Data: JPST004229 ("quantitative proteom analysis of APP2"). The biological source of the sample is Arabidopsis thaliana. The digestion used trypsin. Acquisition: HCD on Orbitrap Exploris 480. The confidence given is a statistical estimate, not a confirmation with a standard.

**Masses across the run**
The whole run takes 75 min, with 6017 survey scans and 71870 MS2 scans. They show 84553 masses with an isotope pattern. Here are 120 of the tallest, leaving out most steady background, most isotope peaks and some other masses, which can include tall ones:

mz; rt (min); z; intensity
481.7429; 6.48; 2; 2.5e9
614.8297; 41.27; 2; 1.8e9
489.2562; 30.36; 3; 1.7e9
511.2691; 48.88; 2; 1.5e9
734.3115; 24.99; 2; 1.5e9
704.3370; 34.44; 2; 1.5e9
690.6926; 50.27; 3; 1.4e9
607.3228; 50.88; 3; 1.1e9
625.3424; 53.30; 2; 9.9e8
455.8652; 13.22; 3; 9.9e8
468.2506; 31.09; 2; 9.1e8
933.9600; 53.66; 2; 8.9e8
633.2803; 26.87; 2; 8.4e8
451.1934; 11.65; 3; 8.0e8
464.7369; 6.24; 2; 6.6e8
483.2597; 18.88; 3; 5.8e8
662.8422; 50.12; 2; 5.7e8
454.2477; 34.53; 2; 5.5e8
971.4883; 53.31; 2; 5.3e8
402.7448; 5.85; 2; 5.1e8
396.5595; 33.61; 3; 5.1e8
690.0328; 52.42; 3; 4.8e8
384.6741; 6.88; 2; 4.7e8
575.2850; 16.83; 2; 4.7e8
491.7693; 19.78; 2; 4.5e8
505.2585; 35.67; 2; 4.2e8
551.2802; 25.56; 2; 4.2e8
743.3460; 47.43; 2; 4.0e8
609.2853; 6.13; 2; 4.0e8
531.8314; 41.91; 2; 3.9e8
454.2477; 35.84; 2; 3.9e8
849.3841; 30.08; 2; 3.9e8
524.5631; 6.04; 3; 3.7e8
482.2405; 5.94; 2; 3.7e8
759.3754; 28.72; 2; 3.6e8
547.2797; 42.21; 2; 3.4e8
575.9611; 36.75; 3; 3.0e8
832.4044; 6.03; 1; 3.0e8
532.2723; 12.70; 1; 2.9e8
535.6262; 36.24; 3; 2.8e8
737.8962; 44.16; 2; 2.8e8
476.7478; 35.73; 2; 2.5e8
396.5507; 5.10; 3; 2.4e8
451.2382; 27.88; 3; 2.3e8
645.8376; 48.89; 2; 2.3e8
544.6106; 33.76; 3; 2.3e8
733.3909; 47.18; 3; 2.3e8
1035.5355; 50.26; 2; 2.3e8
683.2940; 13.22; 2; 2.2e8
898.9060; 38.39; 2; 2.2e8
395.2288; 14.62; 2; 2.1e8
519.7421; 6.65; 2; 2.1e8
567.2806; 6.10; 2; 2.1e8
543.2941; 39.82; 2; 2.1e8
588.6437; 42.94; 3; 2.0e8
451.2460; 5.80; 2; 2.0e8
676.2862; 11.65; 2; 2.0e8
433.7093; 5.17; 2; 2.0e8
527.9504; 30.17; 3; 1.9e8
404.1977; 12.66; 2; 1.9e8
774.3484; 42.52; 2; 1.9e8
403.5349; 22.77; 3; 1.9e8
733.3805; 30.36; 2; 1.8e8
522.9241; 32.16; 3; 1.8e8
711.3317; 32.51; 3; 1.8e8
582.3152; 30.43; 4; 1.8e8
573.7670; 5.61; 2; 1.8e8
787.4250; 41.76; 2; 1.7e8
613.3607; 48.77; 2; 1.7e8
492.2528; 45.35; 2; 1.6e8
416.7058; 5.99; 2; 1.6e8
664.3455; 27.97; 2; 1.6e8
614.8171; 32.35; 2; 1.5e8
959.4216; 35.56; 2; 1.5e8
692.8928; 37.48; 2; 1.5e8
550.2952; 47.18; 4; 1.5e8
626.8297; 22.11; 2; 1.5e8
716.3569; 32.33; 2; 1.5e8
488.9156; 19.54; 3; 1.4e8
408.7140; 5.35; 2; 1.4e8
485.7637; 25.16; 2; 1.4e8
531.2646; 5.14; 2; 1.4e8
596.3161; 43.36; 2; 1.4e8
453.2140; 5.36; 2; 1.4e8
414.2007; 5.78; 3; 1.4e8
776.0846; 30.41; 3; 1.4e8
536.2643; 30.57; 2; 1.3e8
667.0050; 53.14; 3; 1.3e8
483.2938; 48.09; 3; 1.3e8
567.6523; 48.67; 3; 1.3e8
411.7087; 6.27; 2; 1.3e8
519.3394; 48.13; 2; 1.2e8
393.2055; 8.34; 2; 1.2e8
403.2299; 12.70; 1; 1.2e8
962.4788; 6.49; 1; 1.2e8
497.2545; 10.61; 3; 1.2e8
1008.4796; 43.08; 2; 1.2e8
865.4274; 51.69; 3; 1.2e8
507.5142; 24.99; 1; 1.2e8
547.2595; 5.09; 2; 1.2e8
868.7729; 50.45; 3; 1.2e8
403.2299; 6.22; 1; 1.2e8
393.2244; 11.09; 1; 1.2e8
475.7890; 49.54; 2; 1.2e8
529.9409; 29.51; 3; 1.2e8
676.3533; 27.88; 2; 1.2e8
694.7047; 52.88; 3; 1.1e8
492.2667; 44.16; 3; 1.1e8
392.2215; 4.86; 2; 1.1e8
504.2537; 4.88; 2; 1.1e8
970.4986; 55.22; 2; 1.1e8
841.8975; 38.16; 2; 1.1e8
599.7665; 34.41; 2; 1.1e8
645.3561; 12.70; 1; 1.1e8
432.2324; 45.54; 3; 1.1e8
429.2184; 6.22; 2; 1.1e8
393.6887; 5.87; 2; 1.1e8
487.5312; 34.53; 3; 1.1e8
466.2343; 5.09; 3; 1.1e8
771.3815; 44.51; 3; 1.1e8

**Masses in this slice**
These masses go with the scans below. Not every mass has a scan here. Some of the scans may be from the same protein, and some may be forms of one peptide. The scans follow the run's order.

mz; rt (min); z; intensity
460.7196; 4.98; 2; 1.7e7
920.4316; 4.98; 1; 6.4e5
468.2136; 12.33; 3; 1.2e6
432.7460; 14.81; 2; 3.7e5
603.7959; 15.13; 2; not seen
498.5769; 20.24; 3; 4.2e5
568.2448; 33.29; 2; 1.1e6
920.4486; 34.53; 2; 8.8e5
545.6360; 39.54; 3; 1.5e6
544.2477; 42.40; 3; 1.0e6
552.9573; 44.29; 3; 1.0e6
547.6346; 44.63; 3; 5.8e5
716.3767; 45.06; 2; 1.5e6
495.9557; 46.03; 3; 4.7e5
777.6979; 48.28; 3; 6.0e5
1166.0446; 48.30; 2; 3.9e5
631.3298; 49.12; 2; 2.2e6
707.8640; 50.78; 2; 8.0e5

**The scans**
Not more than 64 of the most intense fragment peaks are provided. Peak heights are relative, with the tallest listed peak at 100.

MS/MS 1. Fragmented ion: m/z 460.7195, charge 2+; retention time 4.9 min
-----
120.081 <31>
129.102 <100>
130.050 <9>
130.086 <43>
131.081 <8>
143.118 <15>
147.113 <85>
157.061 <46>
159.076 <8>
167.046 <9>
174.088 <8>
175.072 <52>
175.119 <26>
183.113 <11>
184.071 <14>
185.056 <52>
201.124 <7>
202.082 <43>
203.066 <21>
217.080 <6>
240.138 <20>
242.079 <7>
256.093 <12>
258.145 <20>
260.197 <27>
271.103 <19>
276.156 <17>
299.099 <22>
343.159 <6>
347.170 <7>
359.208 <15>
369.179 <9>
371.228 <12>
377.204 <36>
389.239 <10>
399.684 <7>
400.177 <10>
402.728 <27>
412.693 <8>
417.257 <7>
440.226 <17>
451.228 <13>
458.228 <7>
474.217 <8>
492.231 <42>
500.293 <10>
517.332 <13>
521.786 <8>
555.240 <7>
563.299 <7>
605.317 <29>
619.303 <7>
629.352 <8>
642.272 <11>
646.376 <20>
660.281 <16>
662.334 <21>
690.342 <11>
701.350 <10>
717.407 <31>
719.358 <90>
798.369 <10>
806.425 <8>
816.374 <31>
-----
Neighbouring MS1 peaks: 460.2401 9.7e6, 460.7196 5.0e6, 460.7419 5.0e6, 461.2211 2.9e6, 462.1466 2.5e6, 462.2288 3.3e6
Peak annotations: 129.102 y1-H2O; 719.358 y7; 147.113 y1; 185.056 b2-NH3; 202.082 b2; 130.086 y1-NH3; 492.231 y4; 377.204 y3; 816.374 y8-NH3; 605.317 y5; 299.099 b4-NH3; 662.334 y6; 258.145 y2-H2O; 276.156 y2; 184.071 b2-H2O; 701.350 y7-H2O; 174.088 a2; 474.217 y4-H2O; 242.079 b3-NH3; 217.080 internal-DT; 343.159 internal-GGLD
Putative peptide: SNGGLDTEK (confident)
From: Thiol protease aleurain (ALEU, Q8H166)
Further peaks fit a co-eluting peptide: DSAEKELK (2+, m/z 460.24): 203.066 b2; 260.197 y2; 389.239 y3; 517.332 y4; 646.376 y5; 660.281 b6

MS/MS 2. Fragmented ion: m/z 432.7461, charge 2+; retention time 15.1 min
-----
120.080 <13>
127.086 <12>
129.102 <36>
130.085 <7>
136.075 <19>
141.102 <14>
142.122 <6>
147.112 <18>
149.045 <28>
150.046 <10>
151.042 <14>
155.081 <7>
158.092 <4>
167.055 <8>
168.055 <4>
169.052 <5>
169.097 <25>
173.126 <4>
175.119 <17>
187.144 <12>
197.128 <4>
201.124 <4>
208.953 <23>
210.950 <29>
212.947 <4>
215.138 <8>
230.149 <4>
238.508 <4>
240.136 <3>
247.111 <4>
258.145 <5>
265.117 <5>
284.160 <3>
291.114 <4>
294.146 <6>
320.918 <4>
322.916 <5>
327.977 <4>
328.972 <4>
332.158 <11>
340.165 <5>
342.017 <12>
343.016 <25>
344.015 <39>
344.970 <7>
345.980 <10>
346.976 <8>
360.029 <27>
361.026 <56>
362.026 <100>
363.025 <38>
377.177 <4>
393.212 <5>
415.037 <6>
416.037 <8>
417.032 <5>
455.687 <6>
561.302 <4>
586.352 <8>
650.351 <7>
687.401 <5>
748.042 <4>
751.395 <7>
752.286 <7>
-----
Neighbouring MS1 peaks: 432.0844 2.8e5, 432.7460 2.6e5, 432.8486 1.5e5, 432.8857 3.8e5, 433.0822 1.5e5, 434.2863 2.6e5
Peak annotations: 129.102 y1-H2O; 147.112 y1; 187.144 a2; 586.352 y6-CH4SO; 215.138 b2; 751.395 y7; 130.085 y1-NH3; 650.351 y6; 294.146 y2; 687.401 y7-CH4SO; 393.212 y3; 230.149 y2-CH4SO; 197.128 b2-H2O; 284.160 b3-H2O
Putative peptide: ITSAVVM[Oxidation]K (probable)
From: Polyadenylate-binding protein 2 (PAB2, P42731) (or a close relative)

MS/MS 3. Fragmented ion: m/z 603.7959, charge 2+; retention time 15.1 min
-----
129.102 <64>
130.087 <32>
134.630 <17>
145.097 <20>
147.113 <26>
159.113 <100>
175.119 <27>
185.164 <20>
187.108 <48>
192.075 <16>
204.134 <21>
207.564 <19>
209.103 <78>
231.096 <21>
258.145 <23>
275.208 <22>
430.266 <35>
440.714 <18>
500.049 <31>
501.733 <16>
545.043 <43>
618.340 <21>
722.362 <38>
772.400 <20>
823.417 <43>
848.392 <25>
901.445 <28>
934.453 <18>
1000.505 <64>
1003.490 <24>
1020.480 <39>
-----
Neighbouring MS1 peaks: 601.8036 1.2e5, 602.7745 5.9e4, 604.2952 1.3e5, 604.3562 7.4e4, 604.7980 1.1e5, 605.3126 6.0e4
Peak annotations: 159.113 a2; 129.102 y1-H2O; 187.108 b2; 1020.480 y10; 430.266 y4; 130.087 y1-NH3; 147.113 y1; 848.392 y8; 258.145 b3; 618.340 y6
Putative peptide: SVATDDTSPSVK (confident)
From: Tryptophan--tRNA ligase, chloroplastic/mitochondrial (OVA4, Q8RXE9)

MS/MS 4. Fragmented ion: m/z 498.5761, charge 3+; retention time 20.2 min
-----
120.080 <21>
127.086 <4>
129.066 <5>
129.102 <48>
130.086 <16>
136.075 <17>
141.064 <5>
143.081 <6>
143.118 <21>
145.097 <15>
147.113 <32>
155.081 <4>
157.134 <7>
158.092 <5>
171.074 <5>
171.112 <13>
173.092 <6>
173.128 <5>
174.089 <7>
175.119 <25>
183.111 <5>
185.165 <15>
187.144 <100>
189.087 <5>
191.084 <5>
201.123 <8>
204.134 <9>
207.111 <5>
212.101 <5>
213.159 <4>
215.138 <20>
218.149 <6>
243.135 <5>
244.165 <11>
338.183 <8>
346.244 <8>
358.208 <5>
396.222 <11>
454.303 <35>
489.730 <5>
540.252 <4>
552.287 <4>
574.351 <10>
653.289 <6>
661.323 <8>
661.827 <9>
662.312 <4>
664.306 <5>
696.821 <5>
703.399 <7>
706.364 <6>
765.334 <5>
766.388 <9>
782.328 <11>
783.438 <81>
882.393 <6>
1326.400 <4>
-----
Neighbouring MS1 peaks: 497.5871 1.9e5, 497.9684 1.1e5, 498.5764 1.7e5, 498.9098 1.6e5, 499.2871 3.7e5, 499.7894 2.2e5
Peak annotations: 129.102 y1-H2O; 147.113 y1; 130.086 y1-NH3; 145.097 a2; 574.351 y5; 661.827 y12++ isotope; 201.123 y2-NH3; 661.323 y12++; 346.244 y3; 703.399 y6; 173.092 b2; 218.149 y2; 552.287 y10++; 155.081 b2-H2O
Putative peptide: TAM[Oxidation]AGEDVEDIKAK (confident)
From: Heat shock 70 kDa protein 9, mitochondrial (HSP70-9, Q8GUM2)

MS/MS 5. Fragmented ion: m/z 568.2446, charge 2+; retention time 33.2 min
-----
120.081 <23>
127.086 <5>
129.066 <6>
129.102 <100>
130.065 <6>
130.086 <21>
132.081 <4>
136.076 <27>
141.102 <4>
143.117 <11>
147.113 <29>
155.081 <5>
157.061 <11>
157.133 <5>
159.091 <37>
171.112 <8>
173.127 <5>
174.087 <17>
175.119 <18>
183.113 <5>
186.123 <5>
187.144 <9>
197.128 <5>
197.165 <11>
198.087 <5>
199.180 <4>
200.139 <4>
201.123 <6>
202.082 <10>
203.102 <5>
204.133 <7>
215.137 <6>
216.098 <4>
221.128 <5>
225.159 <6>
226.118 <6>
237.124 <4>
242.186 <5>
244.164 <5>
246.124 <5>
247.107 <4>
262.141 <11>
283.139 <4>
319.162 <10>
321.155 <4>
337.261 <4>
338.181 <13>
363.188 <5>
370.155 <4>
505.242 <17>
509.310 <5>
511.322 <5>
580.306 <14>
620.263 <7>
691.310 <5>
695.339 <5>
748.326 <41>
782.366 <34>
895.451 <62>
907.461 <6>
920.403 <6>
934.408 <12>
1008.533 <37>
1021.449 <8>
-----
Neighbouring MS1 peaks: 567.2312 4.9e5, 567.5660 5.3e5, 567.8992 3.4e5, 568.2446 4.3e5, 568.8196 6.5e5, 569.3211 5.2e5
Peak annotations: 129.102 y1-H2O; 748.326 y7; 159.091 Imm-W; 147.113 y1; 130.086 y1-NH3; 505.242 y4; 174.087 a2; 934.408 y8; 262.141 y2; 319.162 y3; 202.082 b2; 1021.449 y9; 620.263 y5; 691.310 y6; 370.155 b3-H2O
Putative peptide: NSWGADWGDK (confident)
From: Thiol protease aleurain (ALEU, Q8H166)
Further peaks fit a co-eluting peptide: KLLSDLEYR (2+, m/z 568.82): 175.119 y1; 242.186 b2; 338.181 y2; 695.339 y5; 782.366 y6; 895.451 y7; 1008.533 y8

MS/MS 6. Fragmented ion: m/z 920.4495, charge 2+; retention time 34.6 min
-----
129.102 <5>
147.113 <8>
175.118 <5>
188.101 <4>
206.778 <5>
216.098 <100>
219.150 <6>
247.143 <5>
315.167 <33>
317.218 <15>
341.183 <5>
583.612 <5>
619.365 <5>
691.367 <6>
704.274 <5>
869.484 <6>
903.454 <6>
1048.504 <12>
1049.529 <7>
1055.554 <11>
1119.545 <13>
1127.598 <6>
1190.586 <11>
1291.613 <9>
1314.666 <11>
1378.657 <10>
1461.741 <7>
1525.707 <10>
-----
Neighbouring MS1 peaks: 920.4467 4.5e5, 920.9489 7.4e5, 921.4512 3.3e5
Peak annotations: 216.098 b2; 315.167 b3; 317.218 y3; 1119.545 y10; 1048.504 y9; 1314.666 y13-CH4SO; 1190.586 y11; 1055.554 y10-CH4SO; 1525.707 y14; 1378.657 y13; 1291.613 y12; 147.113 y1; 1461.741 y14-CH4SO; 219.150 internal-VF-CO; 869.484 y8-CH4SO; 247.143 internal-VF; 129.102 y1-H2O; 188.101 a2
Putative peptide: SQVFSTAADNQM[Oxidation]QVGIK (confident)
From: Heat shock 70 kDa protein 9, mitochondrial (HSP70-9, Q8GUM2)

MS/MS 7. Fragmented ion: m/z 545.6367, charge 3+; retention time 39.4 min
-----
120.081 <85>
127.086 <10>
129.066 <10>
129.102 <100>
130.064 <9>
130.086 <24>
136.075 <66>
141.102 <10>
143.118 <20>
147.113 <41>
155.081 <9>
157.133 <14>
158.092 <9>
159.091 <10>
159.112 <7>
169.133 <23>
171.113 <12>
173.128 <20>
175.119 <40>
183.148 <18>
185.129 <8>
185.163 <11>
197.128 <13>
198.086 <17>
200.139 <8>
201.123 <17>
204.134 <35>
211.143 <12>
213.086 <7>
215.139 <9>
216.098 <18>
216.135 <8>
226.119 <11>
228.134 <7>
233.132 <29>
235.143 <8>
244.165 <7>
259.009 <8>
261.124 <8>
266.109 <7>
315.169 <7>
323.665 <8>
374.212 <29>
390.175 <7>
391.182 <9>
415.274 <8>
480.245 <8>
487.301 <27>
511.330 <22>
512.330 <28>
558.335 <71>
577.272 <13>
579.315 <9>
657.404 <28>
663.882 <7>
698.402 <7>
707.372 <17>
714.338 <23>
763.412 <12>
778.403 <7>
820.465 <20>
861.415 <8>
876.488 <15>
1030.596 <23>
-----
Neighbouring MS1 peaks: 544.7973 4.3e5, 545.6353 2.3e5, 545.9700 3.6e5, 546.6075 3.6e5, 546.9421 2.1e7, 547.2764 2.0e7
Peak annotations: 558.335 y5; 136.075 Imm-Y; 175.119 y1; 233.132 a2; 374.212 y3; 657.404 y6; 487.301 y4; 1030.596 y9; 820.465 y7; 197.128 b2-CH4SO; 158.092 y1-NH3; 261.124 b2; 390.175 b3
Putative peptide: M[Oxidation]IESKPLYVAIAQR (confident)
From: Polyadenylate-binding protein 2 (PAB2, P42731)

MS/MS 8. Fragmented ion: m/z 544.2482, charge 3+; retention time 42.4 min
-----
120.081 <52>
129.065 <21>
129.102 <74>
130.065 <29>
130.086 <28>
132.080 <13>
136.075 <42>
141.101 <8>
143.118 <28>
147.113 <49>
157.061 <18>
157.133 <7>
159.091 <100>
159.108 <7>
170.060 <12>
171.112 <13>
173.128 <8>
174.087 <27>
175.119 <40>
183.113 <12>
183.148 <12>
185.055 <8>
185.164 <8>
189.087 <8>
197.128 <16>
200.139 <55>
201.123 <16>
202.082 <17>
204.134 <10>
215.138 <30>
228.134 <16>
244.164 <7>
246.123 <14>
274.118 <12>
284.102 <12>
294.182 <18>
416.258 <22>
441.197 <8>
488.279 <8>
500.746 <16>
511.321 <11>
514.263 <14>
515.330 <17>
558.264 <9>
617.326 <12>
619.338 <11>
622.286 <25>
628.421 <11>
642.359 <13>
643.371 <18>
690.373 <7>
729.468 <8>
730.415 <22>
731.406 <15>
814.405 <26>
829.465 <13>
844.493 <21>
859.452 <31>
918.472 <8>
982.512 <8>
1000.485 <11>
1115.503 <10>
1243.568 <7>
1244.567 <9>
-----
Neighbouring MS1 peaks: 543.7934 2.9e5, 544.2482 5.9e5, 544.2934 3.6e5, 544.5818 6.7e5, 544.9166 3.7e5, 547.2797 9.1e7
Compared with scan 5, the neutral mass is about 495.25 Da heavier. Shared peaks include scan 5's b2 and y1. Moved by the same mass: that scan's y3 to 814.405 (y7 here), y4 to 1000.485 (y8 here), y5 to 1115.503 (y9 here), y7 to 1243.568 (y11 here).
Peak annotations: 159.091 Imm-W; 129.102 y1-H2O; 120.081 Imm-F; 147.113 y1; 136.075 Imm-Y; 130.086 y1-NH3; 174.087 a2; 814.405 y7; 622.286 y11++; 294.182 y2; 202.082 b2; 500.746 y8++; 514.263 y4; 642.359 y5; 1000.485 y8; 1115.503 y9; 558.264 y9++; 1244.567 y11 isotope; 185.055 b2-NH3; 1243.568 y11
Putative peptide: NSWGADWGDKGYFK (confident)
From: Thiol protease aleurain (ALEU, Q8H166)

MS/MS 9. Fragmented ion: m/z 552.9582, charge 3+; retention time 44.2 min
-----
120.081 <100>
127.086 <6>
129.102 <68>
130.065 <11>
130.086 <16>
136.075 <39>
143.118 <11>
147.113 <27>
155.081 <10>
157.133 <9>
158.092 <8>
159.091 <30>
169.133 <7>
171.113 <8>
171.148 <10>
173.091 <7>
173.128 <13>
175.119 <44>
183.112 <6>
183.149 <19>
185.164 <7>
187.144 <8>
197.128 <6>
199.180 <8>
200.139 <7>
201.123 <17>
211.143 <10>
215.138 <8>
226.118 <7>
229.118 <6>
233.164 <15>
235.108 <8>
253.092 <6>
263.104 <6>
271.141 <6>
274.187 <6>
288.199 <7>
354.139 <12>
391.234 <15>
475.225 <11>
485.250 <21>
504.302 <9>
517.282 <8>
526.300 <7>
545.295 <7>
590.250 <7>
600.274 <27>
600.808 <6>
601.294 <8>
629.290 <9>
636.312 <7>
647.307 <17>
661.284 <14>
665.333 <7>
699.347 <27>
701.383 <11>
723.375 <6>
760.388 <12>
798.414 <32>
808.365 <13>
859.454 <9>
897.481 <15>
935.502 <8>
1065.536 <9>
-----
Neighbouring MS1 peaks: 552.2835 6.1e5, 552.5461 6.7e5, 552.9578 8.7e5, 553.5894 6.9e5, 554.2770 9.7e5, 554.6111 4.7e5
Peak annotations: 120.081 Imm-F; 175.119 y1; 136.075 Imm-Y; 798.414 y6; 699.347 y5; 600.274 y4; 485.250 y3; 647.307 b6; 897.481 y7; 760.388 b7; 629.290 b6-H2O; 859.454 b8; 158.092 y1-NH3; 173.091 b3++
Putative peptide: SKETNSLVVVDFYR (confident)
From: Thioredoxin-like 4, chloroplastic (At1g07700, Q9C5C5)

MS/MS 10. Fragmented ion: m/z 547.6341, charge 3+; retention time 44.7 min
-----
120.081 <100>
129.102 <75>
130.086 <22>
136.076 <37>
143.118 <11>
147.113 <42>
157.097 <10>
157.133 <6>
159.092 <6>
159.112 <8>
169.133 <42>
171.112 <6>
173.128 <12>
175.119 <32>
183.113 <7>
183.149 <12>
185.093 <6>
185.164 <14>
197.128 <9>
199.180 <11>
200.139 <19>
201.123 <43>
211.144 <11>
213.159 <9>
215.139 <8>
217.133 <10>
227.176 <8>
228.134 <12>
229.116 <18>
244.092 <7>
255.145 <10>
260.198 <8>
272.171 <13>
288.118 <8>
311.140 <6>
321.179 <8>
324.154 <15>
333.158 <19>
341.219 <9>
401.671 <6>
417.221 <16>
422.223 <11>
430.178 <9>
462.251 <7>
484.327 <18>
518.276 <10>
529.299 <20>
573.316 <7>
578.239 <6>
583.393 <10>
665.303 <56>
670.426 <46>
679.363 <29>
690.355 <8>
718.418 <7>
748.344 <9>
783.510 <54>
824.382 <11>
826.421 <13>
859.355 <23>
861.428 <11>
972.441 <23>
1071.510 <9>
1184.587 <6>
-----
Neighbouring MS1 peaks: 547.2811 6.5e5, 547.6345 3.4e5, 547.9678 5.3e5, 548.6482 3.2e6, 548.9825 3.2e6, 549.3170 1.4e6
Peak annotations: 120.081 Imm-F; 129.102 y1-H2O; 147.113 y1; 679.363 y7; 130.086 y1-NH3; 826.421 y8; 422.223 y4; 321.179 y3; 718.418 b6; 462.251 y9++
Putative peptide: LKEIFSPFGTVTSSK (probable)
From: Polyadenylate-binding protein 2 (PAB2, P42731)

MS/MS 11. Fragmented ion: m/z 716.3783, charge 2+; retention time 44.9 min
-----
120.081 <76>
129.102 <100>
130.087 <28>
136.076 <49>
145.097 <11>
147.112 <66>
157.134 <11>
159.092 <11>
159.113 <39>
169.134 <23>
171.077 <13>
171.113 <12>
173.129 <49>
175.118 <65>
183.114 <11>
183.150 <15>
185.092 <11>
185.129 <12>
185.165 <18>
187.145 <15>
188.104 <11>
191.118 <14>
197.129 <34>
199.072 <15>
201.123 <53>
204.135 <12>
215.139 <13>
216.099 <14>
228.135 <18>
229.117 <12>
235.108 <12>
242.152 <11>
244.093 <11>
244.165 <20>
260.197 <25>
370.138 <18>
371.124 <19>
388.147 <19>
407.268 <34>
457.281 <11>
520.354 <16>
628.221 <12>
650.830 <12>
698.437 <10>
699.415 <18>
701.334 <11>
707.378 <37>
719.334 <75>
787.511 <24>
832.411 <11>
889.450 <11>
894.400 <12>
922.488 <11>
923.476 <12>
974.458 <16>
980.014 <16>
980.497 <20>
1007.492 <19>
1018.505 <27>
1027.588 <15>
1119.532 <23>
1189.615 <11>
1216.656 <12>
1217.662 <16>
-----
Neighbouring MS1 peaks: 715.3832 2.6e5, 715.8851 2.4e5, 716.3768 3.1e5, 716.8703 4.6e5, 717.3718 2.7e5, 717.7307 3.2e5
Peak annotations: 129.102 y1-H2O; 120.081 Imm-F; 147.112 y1; 707.378 p-H2O++; 407.268 y3; 130.087 y1-NH3; 260.197 y2; 787.511 y7; 371.124 b4-NH3; 1007.492 b10-H2O; 388.147 b4; 370.138 b4-H2O; 1217.662 y11 isotope; 520.354 y4; 199.072 b2-NH3; 1027.588 y9-NH3; 216.099 b2; 1216.656 y11; 894.400 b9-H2O; 628.221 b6-NH3; 188.104 a2; 457.281 internal-PVIF
Putative peptide: QSGDQEAPVIFLK (confident)
From: Thioredoxin-like 4, chloroplastic (At1g07700, Q9C5C5)

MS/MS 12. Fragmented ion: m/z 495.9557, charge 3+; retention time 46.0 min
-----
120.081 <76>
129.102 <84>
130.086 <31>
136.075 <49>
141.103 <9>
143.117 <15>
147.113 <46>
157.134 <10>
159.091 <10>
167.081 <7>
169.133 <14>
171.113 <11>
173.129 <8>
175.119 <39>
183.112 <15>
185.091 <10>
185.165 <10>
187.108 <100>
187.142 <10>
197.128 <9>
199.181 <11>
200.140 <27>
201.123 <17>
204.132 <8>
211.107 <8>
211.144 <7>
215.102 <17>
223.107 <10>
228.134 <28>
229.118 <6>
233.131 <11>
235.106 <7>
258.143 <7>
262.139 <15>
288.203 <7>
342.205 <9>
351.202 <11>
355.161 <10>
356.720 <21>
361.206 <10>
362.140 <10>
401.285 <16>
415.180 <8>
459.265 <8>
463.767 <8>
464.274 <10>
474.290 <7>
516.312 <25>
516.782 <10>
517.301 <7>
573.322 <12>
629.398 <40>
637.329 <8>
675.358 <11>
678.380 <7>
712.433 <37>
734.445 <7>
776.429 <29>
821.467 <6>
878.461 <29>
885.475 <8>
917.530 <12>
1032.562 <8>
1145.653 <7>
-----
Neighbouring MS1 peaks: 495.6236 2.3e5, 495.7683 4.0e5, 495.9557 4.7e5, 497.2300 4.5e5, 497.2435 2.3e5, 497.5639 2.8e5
Peak annotations: 129.102 y1-H2O; 147.113 y1; 130.086 y1-NH3; 228.134 b2; 200.140 a2; 262.139 y2; 917.530 y8; 573.322 y10++; 516.782 y9++; 361.206 y3; 459.265 y8++; 211.107 b2-NH3; 1032.562 y9; 1145.653 y10; 678.380 y12-NH3++; 474.290 y4
Putative peptide: INLLDSKDLIVDK (confident)
From: Tryptophan--tRNA ligase, chloroplastic/mitochondrial (OVA4, Q8RXE9)
Further peaks fit a co-eluting peptide: DVM[Oxidation]LDLLR (2+, m/z 495.77): 175.119 y1; 215.102 b2; 288.203 y2; 362.140 b3; 401.285 y3; 516.312 y4; 629.398 y5; 776.429 y6

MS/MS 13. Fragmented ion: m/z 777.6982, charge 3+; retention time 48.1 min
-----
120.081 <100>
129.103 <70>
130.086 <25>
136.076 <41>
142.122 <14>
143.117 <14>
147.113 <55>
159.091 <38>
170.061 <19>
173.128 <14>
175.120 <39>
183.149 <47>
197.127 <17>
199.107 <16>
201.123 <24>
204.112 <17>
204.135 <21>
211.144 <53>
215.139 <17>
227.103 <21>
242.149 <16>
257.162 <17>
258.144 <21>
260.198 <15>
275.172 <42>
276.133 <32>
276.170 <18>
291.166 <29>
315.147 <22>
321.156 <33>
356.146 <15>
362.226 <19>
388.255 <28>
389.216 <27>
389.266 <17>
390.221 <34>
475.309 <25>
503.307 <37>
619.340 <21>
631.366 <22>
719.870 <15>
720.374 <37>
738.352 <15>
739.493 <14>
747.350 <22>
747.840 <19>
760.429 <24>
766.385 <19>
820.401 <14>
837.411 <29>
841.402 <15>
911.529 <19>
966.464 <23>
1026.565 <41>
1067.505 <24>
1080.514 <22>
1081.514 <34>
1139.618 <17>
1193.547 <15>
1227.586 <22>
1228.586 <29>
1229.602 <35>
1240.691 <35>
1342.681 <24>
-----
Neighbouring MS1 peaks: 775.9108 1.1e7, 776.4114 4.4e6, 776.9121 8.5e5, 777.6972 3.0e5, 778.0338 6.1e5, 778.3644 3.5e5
Peak annotations: 120.081 Imm-F; 129.103 y1-H2O; 147.113 y1; 837.411 y8; 291.166 y3; 389.216 internal-VAFA; 130.086 y1-NH3; 1067.505 y10; 966.464 y9; 747.350 y14++; 258.144 y5-NH3++; 204.135 y2; 619.340 y6; 766.385 y7; 1193.547 b12; 738.352 y14-H2O++; 356.146 internal-PEE; 820.401 b9-H2O
Putative peptide: GSGFVAFATPEEATEAM[Oxidation]SQLSGK (probable)
From: Polyadenylate-binding protein 2 (PAB2, P42731)

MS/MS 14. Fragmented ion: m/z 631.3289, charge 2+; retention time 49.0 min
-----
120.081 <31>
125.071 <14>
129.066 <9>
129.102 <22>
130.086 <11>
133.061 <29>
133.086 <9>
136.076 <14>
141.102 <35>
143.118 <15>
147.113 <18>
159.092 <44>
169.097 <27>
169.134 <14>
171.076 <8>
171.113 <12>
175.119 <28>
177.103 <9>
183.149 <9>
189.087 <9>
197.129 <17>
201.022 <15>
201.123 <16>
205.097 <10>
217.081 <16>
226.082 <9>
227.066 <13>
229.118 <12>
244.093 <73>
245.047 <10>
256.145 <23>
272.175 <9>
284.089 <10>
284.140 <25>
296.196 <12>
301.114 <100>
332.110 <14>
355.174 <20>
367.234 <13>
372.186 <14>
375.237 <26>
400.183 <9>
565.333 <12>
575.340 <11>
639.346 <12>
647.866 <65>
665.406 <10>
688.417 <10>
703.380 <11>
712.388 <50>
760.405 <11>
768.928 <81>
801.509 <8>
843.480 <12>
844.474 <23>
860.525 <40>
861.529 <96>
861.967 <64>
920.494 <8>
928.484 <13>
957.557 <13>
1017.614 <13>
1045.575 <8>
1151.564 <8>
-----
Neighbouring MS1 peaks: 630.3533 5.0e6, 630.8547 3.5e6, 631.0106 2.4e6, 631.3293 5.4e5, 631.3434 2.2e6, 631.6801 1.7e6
Peak annotations: 129.102 y1-H2O; 147.113 y1; 217.081 b2; 332.110 b3; 130.086 y1-NH3; 575.340 y5; 688.417 y6; 189.087 a2; 1045.575 y9; 801.509 y7
Putative peptide: TDDELLSVLEK (probable)
From: Thioredoxin-like 4, chloroplastic (At1g07700, Q9C5C5)

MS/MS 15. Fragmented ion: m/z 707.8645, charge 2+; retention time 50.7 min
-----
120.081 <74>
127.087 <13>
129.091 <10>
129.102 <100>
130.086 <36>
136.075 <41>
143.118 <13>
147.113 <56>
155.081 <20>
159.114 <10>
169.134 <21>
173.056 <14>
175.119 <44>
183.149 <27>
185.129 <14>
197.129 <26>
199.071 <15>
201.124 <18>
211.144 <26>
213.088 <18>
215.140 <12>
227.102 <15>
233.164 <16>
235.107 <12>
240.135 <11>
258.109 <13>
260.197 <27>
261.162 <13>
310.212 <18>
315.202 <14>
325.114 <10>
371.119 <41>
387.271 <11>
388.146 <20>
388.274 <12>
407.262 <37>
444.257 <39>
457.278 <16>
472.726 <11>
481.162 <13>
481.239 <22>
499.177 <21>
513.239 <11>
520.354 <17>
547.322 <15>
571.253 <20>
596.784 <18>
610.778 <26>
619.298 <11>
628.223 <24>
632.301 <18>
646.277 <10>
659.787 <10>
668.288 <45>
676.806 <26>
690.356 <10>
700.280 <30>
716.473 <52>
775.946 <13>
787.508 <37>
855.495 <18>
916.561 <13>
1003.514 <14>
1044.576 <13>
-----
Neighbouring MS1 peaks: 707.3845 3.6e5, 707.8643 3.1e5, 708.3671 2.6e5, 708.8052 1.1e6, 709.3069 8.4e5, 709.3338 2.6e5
Compared with scan 11, this peptide measures about 17.03 Da lighter. The peaks in common include scan 11's y1, y2, y3, y4 and y7. Moved by the same mass: that scan's b2 to 199.071, b4 to 371.119.
Peak annotations: 129.102 y1-H2O; 120.081 Imm-F; 147.113 y1; 716.473 y6; 371.119 b4; 787.508 y7; 407.262 y3; 130.086 y1-NH3; 260.197 y2; 628.223 b6; 499.177 b5; 388.146 internal-SGDQ; 310.212 internal-PVI; 520.354 y4; 457.278 internal-PVIF; 199.071 b2; 481.162 b5-H2O; 916.561 y8
Putative peptide: [Gln->pyro-Glu]-QSGDQEAPVIFLK (confident)
From: Thioredoxin-like 4, chloroplastic (At1g07700, Q9C5C5)

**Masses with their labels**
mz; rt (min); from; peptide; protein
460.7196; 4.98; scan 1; SNGGLDTEK; ALEU
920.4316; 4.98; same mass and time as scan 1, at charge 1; SNGGLDTEK; ALEU
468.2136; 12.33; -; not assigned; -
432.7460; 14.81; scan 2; ITSAVVM[Oxidation]K; PAB2 (or a close relative)
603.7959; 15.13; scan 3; SVATDDTSPSVK; OVA4
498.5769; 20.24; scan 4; TAM[Oxidation]AGEDVEDIKAK; HSP70-9
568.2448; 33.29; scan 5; NSWGADWGDK; ALEU
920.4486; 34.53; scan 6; SQVFSTAADNQM[Oxidation]QVGIK; HSP70-9
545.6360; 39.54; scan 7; M[Oxidation]IESKPLYVAIAQR; PAB2
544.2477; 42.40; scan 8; NSWGADWGDKGYFK; ALEU
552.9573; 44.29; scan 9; SKETNSLVVVDFYR; At1g07700
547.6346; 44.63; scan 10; LKEIFSPFGTVTSSK; PAB2
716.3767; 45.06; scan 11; QSGDQEAPVIFLK; At1g07700
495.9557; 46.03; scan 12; INLLDSKDLIVDK; OVA4
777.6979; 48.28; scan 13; GSGFVAFATPEEATEAM[Oxidation]SQLSGK; PAB2
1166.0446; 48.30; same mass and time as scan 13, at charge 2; GSGFVAFATPEEATEAM[Oxidation]SQLSGK; PAB2
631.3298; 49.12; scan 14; TDDELLSVLEK; At1g07700
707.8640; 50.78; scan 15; [Gln->pyro-Glu]-QSGDQEAPVIFLK; At1g07700

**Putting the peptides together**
- Scans 1, 5 and 8: 3 peptides of Thiol protease aleurain (ALEU, Q8H166). These scans cover residues 219-227 and 325-338 of its 358 residues.
- Scans 2, 7, 10 and 13: 4 peptides of Polyadenylate-binding protein 2 (PAB2, P42731). These scans cover residues 241-248, 334-348 and 359-395 of its 629 residues. 1 of the peptides could also come from a close relative.
- Scans 3 and 12: 2 peptides of Tryptophan--tRNA ligase, chloroplastic/mitochondrial (OVA4, Q8RXE9). These scans cover residues 53-64 and 281-293 of its 408 residues.
- Scans 4 and 6: 2 peptides of Heat shock 70 kDa protein 9, mitochondrial (HSP70-9, Q8GUM2). These scans cover residues 467-483 and 618-631 of its 682 residues.
- Scans 9, 11, 14 and 15: 3 peptides of Thioredoxin-like 4, chloroplastic (At1g07700, Q9C5C5). These scans cover residues 92-116 and 135-147 of its 204 residues.